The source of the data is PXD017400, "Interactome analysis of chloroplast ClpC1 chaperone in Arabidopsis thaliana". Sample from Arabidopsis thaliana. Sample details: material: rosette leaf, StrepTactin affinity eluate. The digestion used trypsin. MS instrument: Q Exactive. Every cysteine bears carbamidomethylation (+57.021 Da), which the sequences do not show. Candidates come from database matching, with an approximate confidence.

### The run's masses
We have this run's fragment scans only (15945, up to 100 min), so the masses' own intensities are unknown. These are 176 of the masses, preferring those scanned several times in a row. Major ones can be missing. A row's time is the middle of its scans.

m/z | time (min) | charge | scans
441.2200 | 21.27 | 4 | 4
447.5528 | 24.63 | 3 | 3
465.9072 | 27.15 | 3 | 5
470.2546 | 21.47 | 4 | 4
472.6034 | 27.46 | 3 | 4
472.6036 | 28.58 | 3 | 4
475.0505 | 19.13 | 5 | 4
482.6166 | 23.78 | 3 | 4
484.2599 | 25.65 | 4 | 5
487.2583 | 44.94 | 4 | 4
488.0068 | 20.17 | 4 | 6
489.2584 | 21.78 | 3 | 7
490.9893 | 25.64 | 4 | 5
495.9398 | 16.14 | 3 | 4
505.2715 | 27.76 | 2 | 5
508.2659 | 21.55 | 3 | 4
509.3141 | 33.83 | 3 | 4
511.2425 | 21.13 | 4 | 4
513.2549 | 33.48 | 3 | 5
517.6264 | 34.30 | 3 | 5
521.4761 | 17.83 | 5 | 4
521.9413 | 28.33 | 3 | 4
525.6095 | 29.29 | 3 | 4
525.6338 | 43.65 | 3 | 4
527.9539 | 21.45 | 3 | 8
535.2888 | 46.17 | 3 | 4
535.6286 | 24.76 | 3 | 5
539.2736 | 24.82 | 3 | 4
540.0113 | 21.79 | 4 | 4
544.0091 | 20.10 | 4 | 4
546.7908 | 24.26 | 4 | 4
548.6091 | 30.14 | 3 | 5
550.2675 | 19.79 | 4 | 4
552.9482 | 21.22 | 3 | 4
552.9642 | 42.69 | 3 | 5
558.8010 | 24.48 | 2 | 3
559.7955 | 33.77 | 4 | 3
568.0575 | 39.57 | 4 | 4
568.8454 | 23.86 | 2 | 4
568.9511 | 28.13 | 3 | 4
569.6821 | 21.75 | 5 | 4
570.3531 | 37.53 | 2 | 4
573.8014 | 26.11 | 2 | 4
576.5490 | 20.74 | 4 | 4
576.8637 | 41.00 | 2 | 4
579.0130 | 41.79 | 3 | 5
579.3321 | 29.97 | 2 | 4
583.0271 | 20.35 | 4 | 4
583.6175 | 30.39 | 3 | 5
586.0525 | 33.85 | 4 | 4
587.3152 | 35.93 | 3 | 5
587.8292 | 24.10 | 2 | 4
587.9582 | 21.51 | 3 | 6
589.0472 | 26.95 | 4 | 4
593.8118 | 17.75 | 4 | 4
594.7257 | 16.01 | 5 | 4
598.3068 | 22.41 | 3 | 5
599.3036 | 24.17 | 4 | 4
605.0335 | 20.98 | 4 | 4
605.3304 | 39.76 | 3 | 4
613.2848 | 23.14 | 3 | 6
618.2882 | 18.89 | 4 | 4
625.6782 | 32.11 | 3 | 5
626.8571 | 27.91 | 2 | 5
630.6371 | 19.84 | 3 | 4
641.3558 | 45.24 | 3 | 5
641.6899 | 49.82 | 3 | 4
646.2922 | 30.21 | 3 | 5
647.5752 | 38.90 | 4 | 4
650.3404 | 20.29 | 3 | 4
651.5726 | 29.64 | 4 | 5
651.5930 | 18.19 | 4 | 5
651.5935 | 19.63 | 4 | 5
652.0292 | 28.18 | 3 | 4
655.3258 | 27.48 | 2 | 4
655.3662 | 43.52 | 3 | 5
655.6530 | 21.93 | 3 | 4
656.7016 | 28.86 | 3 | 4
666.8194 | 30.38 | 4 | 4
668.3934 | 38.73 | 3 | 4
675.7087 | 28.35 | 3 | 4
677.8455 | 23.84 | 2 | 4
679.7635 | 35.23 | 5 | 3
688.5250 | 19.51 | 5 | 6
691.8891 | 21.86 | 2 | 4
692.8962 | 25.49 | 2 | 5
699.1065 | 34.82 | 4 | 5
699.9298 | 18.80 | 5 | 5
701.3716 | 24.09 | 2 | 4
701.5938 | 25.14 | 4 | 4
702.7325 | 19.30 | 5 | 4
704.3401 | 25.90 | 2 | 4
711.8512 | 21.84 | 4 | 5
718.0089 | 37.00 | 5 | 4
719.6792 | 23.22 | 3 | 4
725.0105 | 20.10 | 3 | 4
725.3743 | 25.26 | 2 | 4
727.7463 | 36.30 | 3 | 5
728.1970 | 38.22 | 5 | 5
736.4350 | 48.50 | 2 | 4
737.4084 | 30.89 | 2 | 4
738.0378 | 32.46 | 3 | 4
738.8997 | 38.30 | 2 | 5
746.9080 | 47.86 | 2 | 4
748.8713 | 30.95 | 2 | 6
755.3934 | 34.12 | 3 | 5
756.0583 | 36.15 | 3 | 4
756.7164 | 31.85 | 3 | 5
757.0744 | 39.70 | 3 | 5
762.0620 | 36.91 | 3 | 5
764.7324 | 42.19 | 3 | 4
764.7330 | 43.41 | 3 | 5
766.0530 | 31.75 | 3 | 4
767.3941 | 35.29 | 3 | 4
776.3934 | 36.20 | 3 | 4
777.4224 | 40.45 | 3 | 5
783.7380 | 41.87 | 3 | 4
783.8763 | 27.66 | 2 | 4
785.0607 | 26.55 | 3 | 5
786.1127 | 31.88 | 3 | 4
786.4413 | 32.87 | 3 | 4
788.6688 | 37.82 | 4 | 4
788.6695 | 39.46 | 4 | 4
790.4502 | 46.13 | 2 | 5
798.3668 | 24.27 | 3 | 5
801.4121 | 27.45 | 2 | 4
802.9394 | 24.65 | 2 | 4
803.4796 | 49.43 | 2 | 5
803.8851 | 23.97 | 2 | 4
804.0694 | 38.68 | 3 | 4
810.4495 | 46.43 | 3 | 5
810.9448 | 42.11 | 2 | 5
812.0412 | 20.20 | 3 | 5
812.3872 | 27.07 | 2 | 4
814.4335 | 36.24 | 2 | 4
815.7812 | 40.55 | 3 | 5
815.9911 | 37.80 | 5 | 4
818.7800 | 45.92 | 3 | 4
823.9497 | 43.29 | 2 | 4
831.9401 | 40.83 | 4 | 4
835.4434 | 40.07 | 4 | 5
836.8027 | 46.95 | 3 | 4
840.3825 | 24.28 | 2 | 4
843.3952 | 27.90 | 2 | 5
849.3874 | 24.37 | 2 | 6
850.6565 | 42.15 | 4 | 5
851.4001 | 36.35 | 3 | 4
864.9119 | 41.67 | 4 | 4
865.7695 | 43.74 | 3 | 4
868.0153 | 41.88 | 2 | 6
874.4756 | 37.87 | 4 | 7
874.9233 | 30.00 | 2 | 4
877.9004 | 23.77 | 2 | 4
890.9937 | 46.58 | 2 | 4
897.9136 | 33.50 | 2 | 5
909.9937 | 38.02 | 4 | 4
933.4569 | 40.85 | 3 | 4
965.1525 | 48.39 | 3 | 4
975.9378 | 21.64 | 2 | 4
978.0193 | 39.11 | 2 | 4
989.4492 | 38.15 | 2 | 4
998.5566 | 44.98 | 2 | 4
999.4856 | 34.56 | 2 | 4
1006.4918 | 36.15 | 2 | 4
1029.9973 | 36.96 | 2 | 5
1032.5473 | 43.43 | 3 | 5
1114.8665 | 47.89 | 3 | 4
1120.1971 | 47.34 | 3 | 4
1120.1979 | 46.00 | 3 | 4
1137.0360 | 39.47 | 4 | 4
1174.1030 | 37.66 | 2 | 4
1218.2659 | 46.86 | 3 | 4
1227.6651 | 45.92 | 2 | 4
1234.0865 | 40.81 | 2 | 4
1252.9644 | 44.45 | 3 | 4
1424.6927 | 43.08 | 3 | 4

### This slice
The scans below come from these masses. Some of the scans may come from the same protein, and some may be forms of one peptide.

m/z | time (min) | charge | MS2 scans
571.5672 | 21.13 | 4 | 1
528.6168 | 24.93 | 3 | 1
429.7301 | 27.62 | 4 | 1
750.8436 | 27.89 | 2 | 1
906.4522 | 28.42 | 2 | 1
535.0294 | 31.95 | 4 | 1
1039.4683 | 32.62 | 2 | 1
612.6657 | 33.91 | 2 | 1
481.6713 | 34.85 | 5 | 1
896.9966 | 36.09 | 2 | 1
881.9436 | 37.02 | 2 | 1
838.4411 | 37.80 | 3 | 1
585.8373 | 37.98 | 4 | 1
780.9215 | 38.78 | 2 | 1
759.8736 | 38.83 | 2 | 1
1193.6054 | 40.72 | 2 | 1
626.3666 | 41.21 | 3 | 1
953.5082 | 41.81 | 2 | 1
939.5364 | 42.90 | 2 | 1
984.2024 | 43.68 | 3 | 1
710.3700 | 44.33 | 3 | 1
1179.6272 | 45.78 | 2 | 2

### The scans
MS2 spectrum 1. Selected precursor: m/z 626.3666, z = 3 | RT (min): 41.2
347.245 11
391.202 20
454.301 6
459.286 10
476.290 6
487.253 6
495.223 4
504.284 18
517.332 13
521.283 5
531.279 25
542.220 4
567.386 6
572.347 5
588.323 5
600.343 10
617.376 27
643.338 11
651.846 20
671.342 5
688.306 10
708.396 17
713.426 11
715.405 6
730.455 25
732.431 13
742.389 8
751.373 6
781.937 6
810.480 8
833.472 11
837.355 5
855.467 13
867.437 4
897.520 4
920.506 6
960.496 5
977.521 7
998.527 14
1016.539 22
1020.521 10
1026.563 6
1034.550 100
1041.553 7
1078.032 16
Sequence: ILLLNYIGGSTNTGILSK, probability 0.90
Marked peaks: [(454.301, "int LLLN"), (504.284, "int LLNY"), (517.332, "y5"), (567.386, "b5"), (713.426, "b6-NH3"), (715.405, "y7-NH3"), (730.455, "b6"), (732.431, "y7"), (833.472, "y8"), (920.506, "y9"), (960.496, "y10-NH3"), (977.521, "y10"), (1016.539, "y11-H2O"), (1034.550, "y11")]

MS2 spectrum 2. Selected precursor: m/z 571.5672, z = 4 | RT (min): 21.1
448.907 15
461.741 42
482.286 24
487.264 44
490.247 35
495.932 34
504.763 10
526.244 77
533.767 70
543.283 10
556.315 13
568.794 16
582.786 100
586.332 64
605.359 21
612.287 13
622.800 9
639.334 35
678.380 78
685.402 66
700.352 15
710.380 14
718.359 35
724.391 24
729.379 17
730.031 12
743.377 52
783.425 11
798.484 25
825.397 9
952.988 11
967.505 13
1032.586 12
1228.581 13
Sequence: IHKDLLKNECPHIVVGTPGR, probability 0.90
Marked peaks: [(487.264, "y5"), (495.932, "b12³⁺"), (586.332, "y6"), (678.380, "y18³⁺"), (685.402, "y7"), (718.359, "y13²⁺"), (743.377, "b12²⁺"), (798.484, "y8"), (952.988, "y17²⁺"), (1032.586, "y10")]

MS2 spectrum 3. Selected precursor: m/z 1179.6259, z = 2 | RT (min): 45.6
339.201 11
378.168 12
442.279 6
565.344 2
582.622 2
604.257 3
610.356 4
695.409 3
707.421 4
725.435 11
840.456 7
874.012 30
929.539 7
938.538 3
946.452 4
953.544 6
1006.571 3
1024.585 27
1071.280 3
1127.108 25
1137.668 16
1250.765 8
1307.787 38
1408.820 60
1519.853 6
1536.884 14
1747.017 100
Sequence: unidentified

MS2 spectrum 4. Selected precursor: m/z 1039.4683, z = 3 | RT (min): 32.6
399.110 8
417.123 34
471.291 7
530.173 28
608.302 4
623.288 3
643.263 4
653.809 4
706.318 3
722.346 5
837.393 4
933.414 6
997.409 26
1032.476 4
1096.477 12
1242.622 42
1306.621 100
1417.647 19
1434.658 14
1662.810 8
Sequence: none found

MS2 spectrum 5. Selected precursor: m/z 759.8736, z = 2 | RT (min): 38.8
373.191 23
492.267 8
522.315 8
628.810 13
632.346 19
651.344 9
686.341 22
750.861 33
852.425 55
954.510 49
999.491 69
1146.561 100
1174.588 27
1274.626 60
Sequence: FPQFFGYSLQER, probability 0.99
Marked peaks: [(373.191, "b3"), (628.810, "y10-H2O²⁺"), (632.346, "y5"), (686.341, "y11²⁺"), (750.861, "prec-H2O²⁺"), (852.425, "y7"), (999.491, "y8"), (1146.561, "y9"), (1274.626, "y10")]

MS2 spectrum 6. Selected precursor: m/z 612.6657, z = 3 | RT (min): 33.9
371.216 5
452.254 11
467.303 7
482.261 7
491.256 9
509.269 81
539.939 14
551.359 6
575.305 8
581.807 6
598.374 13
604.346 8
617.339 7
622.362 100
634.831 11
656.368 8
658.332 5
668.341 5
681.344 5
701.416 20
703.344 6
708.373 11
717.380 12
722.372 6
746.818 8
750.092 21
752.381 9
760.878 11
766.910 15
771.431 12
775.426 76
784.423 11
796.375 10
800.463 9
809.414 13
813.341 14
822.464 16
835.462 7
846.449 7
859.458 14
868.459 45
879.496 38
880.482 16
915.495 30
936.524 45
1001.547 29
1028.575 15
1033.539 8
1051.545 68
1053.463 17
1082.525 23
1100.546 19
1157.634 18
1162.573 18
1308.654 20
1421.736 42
Sequence: VWKLEQN[+0.9840]GGSIIGGTFK picked at isotope +1, probability 0.90
Marked peaks: [(452.254, "y4"), (491.256, "y5-H2O"), (509.269, "y5"), (604.346, "y6-H2O"), (622.362, "y6"), (656.368, "b5"), (766.910, "y15-NH3²⁺"), (775.426, "y15²⁺"), (784.423, "b6"), (822.464, "y8"), (859.458, "y16-H2O²⁺"), (868.459, "y16²⁺"), (879.496, "y9"), (936.524, "y10"), (1033.539, "y11-H2O"), (1051.545, "y11"), (1082.525, "b10-H2O"), (1100.546, "b10"), (1162.573, "y12-NH3"), (1308.654, "y13"), (1421.736, "y14")]

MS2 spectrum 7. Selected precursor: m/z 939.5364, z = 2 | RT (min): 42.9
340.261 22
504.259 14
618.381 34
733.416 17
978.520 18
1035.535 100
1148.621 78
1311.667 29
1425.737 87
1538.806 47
Relative to scan 1, this peptide measures about 0.98 Da heavier. Shifted by that mass: that scan's y7 to 733.416, y10 to 978.520, y11 to 1035.535.
Sequence: ILLLNYIGGSTN[+0.9840]TGILSK, probability 0.90
Marked peaks: [(340.261, "b3"), (618.381, "y6"), (733.416, "y7"), (978.520, "y10"), (1035.535, "y11"), (1148.621, "y12"), (1311.667, "y13"), (1425.737, "y14"), (1538.806, "y15")]

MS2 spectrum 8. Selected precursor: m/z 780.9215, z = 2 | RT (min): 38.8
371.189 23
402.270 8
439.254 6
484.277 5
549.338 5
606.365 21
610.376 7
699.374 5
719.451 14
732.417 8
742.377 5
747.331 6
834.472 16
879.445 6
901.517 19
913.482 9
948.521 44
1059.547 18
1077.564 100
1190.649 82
Sequence: AGELLENDLGFAALK, probability 0.99
Marked peaks: [(371.189, "b4"), (402.270, "y4"), (484.277, "b5"), (549.338, "y5"), (606.365, "y6"), (719.451, "y7"), (834.472, "y8"), (948.521, "y9"), (1059.547, "y10-H2O"), (1077.564, "y10"), (1190.649, "y11")]

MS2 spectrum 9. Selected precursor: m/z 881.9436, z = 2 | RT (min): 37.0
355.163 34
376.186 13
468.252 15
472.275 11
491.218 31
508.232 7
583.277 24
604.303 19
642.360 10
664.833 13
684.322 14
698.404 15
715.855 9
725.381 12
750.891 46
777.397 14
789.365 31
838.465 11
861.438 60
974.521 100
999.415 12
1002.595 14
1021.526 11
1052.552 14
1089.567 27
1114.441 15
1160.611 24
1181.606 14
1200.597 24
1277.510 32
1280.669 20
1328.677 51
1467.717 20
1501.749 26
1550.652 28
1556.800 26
Sequence: FEVDIKELPEQIDTS, probability 0.99
Marked peaks: [(355.163, "int PEQ"), (376.186, "b3"), (491.218, "b4"), (583.277, "int PEQID"), (604.303, "b5"), (664.833, "b11²⁺"), (684.322, "int PEQIDT"), (789.365, "y7"), (861.438, "b7"), (974.521, "b8"), (1200.597, "b10"), (1328.677, "b11"), (1556.800, "b13")]

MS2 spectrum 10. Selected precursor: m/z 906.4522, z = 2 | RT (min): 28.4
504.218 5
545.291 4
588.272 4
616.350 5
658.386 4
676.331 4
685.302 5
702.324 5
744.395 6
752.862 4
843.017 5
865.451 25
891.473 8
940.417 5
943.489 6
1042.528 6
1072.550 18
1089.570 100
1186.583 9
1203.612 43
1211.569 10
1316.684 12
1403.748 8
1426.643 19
Sequence: GTSYSLNPTFQNNLQK, probability 0.90
Marked peaks: [(504.218, "int FQNN"), (545.291, "y9²⁺"), (616.350, "y5"), (702.324, "int PTFQNN"), (744.395, "y6"), (891.473, "y7"), (1072.550, "y9-NH3"), (1089.570, "y9"), (1186.583, "y10-NH3"), (1203.612, "y10"), (1316.684, "y11"), (1403.748, "y12")]

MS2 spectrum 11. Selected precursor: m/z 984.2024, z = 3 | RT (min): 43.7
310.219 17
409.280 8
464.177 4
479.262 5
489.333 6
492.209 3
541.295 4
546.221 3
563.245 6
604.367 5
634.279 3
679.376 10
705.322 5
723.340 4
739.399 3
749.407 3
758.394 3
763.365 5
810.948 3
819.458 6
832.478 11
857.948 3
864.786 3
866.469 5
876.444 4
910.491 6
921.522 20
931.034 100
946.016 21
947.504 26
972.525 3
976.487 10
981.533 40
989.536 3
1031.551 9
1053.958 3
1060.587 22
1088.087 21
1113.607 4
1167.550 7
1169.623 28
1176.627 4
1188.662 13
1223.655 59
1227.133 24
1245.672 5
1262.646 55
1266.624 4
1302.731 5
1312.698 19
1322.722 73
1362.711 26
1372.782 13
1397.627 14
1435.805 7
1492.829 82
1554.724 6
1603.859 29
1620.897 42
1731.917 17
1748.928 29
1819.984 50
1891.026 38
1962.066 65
Sequence: LLTVADYNVAAAQQGIVYIDEVDKITK, probability 0.99
Marked peaks: [(409.280, "b4-H2O"), (464.177, "int ADYN"), (492.209, "int DYNV"), (604.367, "y5"), (810.948, "y14²⁺"), (832.478, "y7"), (866.469, "y15-NH3²⁺"), (910.491, "y16²⁺"), (946.016, "y17²⁺"), (947.504, "y8"), (972.525, "y18-H2O²⁺"), (981.533, "y18²⁺"), (989.536, "b9"), (1088.087, "y20²⁺"), (1113.607, "b11-H2O"), (1169.623, "y21²⁺"), (1223.655, "y10"), (1227.133, "y22²⁺"), (1262.646, "y23²⁺"), (1312.698, "b13-H2O"), (1322.722, "y11"), (1362.711, "y25²⁺"), (1435.805, "y12"), (1492.829, "y13"), (1603.859, "y14-NH3"), (1620.897, "y14"), (1731.917, "y15-NH3"), (1748.928, "y15"), (1819.984, "y16"), (1962.066, "y18")]

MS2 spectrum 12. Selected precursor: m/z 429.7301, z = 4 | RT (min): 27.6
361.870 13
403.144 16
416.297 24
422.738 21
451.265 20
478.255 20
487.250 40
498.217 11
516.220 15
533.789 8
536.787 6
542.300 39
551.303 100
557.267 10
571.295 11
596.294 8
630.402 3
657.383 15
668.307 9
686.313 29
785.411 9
Sequence: SEGELVEAVDRDLRK, probability 0.90
Marked peaks: [(403.144, "b4"), (416.297, "y3"), (451.265, "y7²⁺"), (498.217, "b5-H2O"), (542.300, "y9-H2O²⁺"), (551.303, "y9²⁺"), (657.383, "y11²⁺"), (785.411, "b14²⁺")]

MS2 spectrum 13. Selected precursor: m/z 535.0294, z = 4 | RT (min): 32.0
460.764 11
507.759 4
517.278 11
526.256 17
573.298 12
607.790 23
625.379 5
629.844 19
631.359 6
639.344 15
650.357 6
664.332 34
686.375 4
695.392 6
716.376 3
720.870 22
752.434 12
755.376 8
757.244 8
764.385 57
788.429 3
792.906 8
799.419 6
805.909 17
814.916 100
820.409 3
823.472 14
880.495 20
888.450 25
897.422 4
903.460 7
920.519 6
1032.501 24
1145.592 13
Sequence: TLFFTSLLYHDTTEHRR, probability 0.99
Marked peaks: [(526.256, "y8²⁺"), (607.790, "y9²⁺"), (664.332, "y10²⁺"), (720.870, "y11²⁺"), (764.385, "y12²⁺"), (799.419, "y6"), (805.909, "y13-H2O²⁺"), (814.916, "y13²⁺"), (888.450, "y14²⁺"), (897.422, "y7-NH3")]

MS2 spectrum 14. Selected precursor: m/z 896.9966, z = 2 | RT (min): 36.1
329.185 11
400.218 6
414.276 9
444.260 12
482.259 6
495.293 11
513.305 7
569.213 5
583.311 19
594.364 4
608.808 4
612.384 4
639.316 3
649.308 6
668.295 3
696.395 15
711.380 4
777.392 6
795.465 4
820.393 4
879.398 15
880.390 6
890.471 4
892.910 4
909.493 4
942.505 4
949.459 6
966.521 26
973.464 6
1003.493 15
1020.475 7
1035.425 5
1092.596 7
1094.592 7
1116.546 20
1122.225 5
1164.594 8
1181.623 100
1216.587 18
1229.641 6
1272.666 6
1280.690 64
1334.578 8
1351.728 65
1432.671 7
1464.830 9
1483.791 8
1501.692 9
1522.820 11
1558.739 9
Sequence: TGIGLAVSQGNVITSFTK, probability 0.99
Marked peaks: [(329.185, "b4"), (482.259, "y4"), (495.293, "b6-H2O"), (513.305, "b6"), (583.311, "y5"), (594.364, "b7-H2O"), (696.395, "y6"), (795.465, "y7"), (966.521, "y9"), (1094.592, "y10"), (1164.594, "y11-NH3"), (1181.623, "y11"), (1280.690, "y12"), (1351.728, "y13")]

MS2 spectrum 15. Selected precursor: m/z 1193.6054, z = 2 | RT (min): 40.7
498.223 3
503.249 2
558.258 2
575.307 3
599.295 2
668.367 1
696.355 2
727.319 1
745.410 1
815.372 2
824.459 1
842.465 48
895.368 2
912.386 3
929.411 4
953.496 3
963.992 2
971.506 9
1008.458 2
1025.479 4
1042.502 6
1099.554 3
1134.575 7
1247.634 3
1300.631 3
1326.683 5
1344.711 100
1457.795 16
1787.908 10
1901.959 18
Sequence: INAWNSDQLPIYEPGLDDVVK, probability 0.99
Marked peaks: [(498.223, "int PGLDD"), (503.249, "int PIYE"), (575.307, "y5"), (599.295, "b5"), (745.410, "y7"), (824.459, "y8-H2O"), (842.465, "y8"), (912.386, "b8-NH3"), (929.411, "b8"), (953.496, "y9-H2O"), (971.506, "y9"), (1025.479, "b9-NH3"), (1042.502, "b9"), (1134.575, "y10"), (1326.683, "y12-H2O"), (1344.711, "y12"), (1457.795, "y13"), (1787.908, "y16"), (1901.959, "y17")]

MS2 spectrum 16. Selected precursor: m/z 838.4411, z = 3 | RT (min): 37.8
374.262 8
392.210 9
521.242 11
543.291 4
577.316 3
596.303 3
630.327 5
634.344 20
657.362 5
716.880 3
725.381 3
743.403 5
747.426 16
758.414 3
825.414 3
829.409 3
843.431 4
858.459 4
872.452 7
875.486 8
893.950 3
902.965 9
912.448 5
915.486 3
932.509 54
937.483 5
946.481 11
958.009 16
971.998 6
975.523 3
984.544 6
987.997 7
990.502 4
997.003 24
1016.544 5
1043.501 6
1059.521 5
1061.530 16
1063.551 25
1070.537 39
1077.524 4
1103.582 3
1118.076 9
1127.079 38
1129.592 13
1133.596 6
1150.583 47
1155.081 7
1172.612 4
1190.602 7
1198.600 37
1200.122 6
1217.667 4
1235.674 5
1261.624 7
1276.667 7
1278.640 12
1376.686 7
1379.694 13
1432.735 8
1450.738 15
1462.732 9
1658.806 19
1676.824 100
Sequence: LFLFTSKPEATQSMGQILESSAK, probability 0.99
Marked peaks: [(634.344, "y6"), (716.880, "b13-H2O²⁺"), (747.426, "y7"), (858.459, "y8-NH3"), (875.486, "y8"), (893.950, "y17-H2O²⁺"), (902.965, "y17²⁺"), (915.486, "y9-NH3"), (932.509, "y9"), (946.481, "y18²⁺"), (987.997, "y19-H2O²⁺"), (997.003, "y19²⁺"), (1063.551, "y10"), (1070.537, "y20²⁺"), (1118.076, "y21-H2O²⁺"), (1127.079, "y21²⁺"), (1150.583, "y11"), (1217.667, "b11-H2O"), (1235.674, "b11"), (1261.624, "y12-NH3"), (1278.640, "y12"), (1379.694, "y13"), (1658.806, "y16-H2O"), (1676.824, "y16")]

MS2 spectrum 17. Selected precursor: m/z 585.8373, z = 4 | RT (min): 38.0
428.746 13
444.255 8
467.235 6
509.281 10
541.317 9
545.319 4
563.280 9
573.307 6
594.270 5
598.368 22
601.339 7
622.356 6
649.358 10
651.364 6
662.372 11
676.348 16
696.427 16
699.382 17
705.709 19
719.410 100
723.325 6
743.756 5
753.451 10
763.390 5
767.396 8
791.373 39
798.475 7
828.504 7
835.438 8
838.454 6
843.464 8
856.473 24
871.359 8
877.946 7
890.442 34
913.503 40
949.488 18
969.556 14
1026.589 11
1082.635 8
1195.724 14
Sequence: LLEMGYKNPVLLLHPLGGFTK, probability 0.99
Marked peaks: [(509.281, "y5"), (541.317, "b14³⁺"), (573.307, "b10²⁺"), (598.368, "y11²⁺"), (622.356, "y6"), (649.358, "b18³⁺"), (662.372, "y18³⁺"), (696.427, "y13²⁺"), (719.410, "y7"), (753.451, "y14²⁺"), (835.438, "b7"), (838.454, "y8-H2O"), (856.473, "y8"), (949.488, "b8"), (969.556, "y9"), (1082.635, "y10"), (1195.724, "y11")]

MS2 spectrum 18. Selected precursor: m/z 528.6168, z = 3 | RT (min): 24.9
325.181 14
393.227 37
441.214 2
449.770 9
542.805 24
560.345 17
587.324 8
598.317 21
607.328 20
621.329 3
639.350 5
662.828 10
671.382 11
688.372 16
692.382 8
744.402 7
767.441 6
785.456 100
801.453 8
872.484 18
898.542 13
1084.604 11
Sequence: EAGLEGELPQGIKDK, probability 0.90
Marked peaks: [(393.227, "y7²⁺"), (449.770, "y8²⁺"), (542.805, "y10²⁺"), (560.345, "y5"), (598.317, "y11-H2O²⁺"), (607.328, "y11²⁺"), (639.350, "int PQGIKD"), (671.382, "y6-NH3"), (692.382, "y13²⁺"), (767.441, "y7-H2O"), (785.456, "y7"), (898.542, "y8"), (1084.604, "y10")]

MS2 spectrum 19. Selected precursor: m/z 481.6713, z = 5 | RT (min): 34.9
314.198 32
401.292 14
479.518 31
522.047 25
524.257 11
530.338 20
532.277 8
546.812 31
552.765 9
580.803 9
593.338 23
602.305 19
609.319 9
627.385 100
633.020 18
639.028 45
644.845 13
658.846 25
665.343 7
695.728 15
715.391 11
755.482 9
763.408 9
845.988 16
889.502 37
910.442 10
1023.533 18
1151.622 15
Sequence: GYVGIHSSGFRDFLLKPELLR, probability 0.90
Marked peaks: [(314.198, "y5²⁺"), (401.292, "y3"), (530.338, "y4"), (593.338, "y15³⁺"), (609.319, "b6-H2O"), (627.385, "y5"), (639.028, "y16³⁺"), (695.728, "y18³⁺"), (755.482, "y6"), (845.988, "y14²⁺"), (889.502, "y15²⁺")]

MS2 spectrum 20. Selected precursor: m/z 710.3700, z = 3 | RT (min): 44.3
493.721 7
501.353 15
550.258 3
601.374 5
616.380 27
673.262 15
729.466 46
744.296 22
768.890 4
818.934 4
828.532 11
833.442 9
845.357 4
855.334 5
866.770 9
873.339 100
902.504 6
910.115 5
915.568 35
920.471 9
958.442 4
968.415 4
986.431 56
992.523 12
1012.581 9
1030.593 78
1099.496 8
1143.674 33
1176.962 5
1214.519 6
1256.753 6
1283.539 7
Sequence: no peptide assigned

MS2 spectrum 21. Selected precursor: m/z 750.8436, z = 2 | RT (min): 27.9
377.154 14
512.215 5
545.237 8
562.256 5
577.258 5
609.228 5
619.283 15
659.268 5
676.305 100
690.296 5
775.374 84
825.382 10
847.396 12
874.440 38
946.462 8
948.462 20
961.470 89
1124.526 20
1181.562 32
Sequence: DGFGYSVVGGGGSEGR, probability 0.99
Marked peaks: [(545.237, "y6-NH3"), (562.256, "y6"), (609.228, "b6-H2O"), (619.283, "y7"), (676.305, "y8"), (775.374, "y9"), (825.382, "b8"), (874.440, "y10"), (961.470, "y11"), (1181.562, "y13")]

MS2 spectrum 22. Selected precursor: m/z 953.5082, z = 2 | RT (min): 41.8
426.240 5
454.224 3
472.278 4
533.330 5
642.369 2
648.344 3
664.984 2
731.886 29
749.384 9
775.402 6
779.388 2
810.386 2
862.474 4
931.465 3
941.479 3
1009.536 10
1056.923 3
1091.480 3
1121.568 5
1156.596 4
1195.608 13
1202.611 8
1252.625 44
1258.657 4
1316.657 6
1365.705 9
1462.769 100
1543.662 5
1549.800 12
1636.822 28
Sequence: AVVSSPLGGEFLTDCLLK, probability 0.99
Marked peaks: [(426.240, "b5-H2O"), (648.344, "y5"), (731.886, "y13²⁺"), (749.384, "y6"), (775.402, "y14²⁺"), (862.474, "y7"), (1009.536, "y8"), (1121.568, "y9-NH3"), (1195.608, "y10"), (1252.625, "y11"), (1258.657, "b13"), (1365.705, "y12"), (1462.769, "y13"), (1549.800, "y14"), (1636.822, "y15")]

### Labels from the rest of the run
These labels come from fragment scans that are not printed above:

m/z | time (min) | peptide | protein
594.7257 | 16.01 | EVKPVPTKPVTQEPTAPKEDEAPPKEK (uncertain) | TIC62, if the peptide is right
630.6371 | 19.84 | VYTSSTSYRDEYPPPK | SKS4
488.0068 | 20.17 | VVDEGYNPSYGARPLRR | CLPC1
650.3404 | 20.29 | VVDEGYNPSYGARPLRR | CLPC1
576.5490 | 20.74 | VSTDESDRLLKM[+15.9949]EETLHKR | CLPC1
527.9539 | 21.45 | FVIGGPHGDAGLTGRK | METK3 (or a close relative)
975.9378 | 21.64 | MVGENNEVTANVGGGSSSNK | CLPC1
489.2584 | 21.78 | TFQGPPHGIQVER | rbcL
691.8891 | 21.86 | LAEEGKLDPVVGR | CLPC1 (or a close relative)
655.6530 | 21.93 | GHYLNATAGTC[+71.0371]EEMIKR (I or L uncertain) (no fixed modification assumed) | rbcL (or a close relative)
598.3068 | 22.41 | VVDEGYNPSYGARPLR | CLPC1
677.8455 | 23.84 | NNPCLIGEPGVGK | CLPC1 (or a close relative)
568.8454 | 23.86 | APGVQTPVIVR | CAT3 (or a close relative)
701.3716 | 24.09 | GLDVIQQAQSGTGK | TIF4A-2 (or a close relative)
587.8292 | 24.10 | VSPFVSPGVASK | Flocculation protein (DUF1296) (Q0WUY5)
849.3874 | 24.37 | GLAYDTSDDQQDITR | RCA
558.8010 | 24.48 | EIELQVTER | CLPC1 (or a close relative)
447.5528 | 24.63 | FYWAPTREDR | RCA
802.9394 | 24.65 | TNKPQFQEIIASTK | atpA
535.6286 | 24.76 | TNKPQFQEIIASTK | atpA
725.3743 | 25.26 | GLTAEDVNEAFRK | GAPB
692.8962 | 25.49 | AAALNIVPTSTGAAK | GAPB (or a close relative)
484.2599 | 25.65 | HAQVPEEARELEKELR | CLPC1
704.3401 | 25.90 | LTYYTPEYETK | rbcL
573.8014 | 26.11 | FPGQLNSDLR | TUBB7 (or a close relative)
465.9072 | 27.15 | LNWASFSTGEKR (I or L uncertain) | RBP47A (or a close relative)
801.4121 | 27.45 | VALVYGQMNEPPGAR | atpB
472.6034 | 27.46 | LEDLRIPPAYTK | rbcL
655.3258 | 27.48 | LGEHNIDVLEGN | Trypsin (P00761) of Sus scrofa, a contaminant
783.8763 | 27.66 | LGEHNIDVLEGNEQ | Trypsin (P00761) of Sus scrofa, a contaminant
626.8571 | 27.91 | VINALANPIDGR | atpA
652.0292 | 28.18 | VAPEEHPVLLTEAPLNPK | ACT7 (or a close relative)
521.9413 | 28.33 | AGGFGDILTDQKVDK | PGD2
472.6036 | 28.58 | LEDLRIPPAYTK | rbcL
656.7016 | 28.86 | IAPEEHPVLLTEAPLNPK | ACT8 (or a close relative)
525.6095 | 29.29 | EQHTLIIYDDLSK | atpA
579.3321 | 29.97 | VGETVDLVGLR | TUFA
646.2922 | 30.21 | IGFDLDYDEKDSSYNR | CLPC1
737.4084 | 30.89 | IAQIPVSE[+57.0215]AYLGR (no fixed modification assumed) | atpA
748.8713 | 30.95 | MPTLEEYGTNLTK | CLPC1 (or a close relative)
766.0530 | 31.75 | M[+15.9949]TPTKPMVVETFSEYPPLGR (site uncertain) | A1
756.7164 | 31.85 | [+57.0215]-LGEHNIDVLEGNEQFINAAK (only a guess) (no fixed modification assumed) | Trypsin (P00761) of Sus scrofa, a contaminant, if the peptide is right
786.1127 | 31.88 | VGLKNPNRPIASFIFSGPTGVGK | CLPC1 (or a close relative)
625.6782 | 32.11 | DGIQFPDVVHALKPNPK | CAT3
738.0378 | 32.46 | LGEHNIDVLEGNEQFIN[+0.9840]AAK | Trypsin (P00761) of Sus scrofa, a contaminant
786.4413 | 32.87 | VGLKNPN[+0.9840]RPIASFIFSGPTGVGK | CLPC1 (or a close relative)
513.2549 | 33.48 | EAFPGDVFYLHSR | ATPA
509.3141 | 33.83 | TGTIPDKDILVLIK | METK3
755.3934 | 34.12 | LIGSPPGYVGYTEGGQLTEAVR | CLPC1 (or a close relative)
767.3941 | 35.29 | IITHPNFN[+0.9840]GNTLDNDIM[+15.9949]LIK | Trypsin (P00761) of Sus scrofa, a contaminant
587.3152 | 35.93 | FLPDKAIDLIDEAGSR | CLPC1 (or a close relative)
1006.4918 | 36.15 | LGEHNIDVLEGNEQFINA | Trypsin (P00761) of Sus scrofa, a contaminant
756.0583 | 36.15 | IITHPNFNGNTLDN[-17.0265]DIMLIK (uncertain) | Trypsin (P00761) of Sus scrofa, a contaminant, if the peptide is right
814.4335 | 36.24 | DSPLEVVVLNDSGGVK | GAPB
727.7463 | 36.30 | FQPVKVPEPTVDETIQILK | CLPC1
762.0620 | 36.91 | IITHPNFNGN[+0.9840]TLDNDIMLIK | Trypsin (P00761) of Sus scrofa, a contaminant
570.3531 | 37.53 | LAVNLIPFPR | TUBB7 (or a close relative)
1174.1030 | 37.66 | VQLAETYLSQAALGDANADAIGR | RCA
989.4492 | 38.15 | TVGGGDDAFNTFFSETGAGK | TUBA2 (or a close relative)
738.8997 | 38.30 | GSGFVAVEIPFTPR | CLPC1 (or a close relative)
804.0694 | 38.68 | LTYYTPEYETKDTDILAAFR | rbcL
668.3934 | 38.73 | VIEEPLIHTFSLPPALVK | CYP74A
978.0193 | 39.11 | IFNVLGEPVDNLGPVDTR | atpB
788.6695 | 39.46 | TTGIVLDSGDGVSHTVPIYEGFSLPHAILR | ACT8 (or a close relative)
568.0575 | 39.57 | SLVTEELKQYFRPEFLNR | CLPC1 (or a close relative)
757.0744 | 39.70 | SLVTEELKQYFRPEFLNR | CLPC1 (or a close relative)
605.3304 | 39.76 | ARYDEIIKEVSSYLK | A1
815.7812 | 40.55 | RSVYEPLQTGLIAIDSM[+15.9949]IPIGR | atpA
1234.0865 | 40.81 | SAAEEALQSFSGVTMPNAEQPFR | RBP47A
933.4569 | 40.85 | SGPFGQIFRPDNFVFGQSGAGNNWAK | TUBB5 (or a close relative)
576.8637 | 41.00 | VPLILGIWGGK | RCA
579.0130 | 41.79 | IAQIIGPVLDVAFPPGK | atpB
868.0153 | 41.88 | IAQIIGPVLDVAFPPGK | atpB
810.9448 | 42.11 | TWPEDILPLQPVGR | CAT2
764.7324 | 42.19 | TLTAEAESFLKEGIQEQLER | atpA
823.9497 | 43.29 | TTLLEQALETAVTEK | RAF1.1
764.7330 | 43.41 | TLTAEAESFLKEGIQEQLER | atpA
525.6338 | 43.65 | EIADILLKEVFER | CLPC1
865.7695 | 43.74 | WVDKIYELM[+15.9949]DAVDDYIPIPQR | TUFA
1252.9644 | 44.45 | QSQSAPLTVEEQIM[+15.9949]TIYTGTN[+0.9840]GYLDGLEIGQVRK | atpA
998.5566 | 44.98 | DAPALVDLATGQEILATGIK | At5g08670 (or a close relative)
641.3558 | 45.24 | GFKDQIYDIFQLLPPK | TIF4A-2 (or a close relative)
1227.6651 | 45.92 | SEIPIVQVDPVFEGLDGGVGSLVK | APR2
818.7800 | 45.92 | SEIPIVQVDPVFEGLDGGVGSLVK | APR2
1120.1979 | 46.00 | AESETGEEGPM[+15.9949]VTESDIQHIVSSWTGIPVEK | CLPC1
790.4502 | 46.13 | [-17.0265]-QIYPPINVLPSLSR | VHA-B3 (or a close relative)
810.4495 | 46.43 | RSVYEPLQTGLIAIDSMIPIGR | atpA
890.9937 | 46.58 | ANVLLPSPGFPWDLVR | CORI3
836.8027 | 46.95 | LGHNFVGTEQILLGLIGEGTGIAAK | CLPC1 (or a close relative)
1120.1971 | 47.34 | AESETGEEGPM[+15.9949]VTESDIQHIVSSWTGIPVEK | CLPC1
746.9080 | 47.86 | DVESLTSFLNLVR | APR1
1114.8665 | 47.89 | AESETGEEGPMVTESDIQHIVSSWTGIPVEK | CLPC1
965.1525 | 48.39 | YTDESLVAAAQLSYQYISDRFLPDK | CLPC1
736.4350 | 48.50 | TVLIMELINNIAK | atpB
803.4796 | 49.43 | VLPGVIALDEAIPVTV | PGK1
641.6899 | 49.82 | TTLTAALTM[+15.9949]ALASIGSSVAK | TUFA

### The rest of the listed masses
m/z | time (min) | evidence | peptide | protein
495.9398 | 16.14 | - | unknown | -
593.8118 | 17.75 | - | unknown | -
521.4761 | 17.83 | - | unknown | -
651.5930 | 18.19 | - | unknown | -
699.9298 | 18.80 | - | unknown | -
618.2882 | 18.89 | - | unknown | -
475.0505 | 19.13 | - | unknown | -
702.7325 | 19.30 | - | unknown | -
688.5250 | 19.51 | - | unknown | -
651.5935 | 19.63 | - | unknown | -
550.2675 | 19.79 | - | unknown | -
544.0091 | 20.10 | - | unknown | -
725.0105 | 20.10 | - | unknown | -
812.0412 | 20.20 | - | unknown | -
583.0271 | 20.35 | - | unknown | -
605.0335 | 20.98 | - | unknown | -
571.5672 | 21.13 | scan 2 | IHKDLLKNECPHIVVGTPGR | RH56
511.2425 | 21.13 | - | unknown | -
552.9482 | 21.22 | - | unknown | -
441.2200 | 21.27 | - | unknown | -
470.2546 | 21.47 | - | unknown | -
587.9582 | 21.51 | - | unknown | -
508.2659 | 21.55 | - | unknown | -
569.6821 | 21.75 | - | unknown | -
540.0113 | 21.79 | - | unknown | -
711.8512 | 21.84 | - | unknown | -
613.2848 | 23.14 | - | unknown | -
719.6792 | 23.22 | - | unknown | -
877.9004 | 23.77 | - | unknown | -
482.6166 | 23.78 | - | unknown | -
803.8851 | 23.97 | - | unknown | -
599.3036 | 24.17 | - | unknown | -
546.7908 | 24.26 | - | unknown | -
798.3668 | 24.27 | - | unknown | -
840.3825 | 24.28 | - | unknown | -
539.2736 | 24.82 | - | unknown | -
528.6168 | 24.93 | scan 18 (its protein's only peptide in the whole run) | EAGLEGELPQGIKDK | MVD1 (rests on one peptide)
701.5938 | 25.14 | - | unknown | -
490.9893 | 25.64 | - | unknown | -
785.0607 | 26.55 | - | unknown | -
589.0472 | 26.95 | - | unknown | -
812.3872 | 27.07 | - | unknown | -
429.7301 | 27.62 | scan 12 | SEGELVEAVDRDLRK | PPOX1
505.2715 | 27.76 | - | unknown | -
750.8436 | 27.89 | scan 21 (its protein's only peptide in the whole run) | DGFGYSVVGGGGSEGR | At2g30100 (rests on one peptide)
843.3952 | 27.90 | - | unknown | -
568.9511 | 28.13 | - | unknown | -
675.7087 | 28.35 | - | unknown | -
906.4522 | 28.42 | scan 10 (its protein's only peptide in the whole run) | GTSYSLNPTFQNNLQK | TFB2 (rests on one peptide)
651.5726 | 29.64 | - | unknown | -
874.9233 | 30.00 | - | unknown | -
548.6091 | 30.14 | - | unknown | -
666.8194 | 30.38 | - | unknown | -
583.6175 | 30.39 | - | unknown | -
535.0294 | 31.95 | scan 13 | TLFFTSLLYHDTTEHRR | MTK
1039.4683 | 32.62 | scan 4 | unknown | -
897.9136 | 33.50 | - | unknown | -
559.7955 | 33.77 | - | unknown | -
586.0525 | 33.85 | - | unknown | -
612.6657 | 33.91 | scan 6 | VWKLEQN[+0.9840]GGSIIGGTFK picked at isotope +1 | PPOX1
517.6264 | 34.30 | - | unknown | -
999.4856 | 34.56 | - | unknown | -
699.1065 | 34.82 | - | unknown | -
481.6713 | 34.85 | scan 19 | GYVGIHSSGFRDFLLKPELLR | RH56
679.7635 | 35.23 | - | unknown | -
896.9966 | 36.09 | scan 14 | TGIGLAVSQGNVITSFTK | Arabinanase/levansucrase/invertase (A0A178WPR6)
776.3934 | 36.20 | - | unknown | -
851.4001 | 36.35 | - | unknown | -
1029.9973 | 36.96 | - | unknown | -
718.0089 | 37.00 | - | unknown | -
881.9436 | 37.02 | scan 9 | FEVDIKELPEQIDTS | RH56 (or a close relative)
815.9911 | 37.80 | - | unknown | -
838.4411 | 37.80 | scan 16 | LFLFTSKPEATQSMGQILESSAK | PB1 domain-containing protein (A0A654EQW2)
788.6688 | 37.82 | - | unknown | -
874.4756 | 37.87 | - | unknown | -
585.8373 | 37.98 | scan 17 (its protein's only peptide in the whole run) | LLEMGYKNPVLLLHPLGGFTK | APS2 (rests on one peptide)
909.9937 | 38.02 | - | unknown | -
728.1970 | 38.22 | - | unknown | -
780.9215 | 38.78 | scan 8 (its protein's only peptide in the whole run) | AGELLENDLGFAALK | MBD2.2 (rests on one peptide)
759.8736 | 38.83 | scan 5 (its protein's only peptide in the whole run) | FPQFFGYSLQER | MTERF5 (rests on one peptide)
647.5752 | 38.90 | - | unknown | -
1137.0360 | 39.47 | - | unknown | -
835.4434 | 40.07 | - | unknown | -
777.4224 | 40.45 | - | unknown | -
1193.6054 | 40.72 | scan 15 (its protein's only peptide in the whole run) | INAWNSDQLPIYEPGLDDVVK | UGD3 (rests on one peptide)
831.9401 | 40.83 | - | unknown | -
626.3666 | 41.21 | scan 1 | ILLLNYIGGSTNTGILSK | PPOX1
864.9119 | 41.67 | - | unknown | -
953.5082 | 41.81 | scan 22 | AVVSSPLGGEFLTDCLLK | ARP4
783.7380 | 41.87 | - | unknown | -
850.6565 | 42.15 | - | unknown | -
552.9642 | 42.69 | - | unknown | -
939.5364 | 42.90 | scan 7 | ILLLNYIGGSTN[+0.9840]TGILSK | PPOX1
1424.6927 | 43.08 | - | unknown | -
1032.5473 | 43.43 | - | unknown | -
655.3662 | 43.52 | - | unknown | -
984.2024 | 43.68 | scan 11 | LLTVADYNVAAAQQGIVYIDEVDKITK | CLPX1
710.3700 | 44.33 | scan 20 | unknown | -
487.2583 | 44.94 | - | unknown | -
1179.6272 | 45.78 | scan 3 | unknown | -
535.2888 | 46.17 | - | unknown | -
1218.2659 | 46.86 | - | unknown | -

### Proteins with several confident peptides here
- Scans 1, 6, 7 and 12: 3 peptides of Protoporphyrinogen oxidase 1, chloroplastic (PPOX1, P55826). These scans cover residues 235-251 and 421-453 of its 537 residues.
- Scans 2, 9 and 19: 3 peptides of DEAD-box ATP-dependent RNA helicase 56 (RH56, Q9LFN6). These scans cover residues 39-59, 157-176 and 408-422 of its 427 residues. 1 of the peptides could also come from a close relative.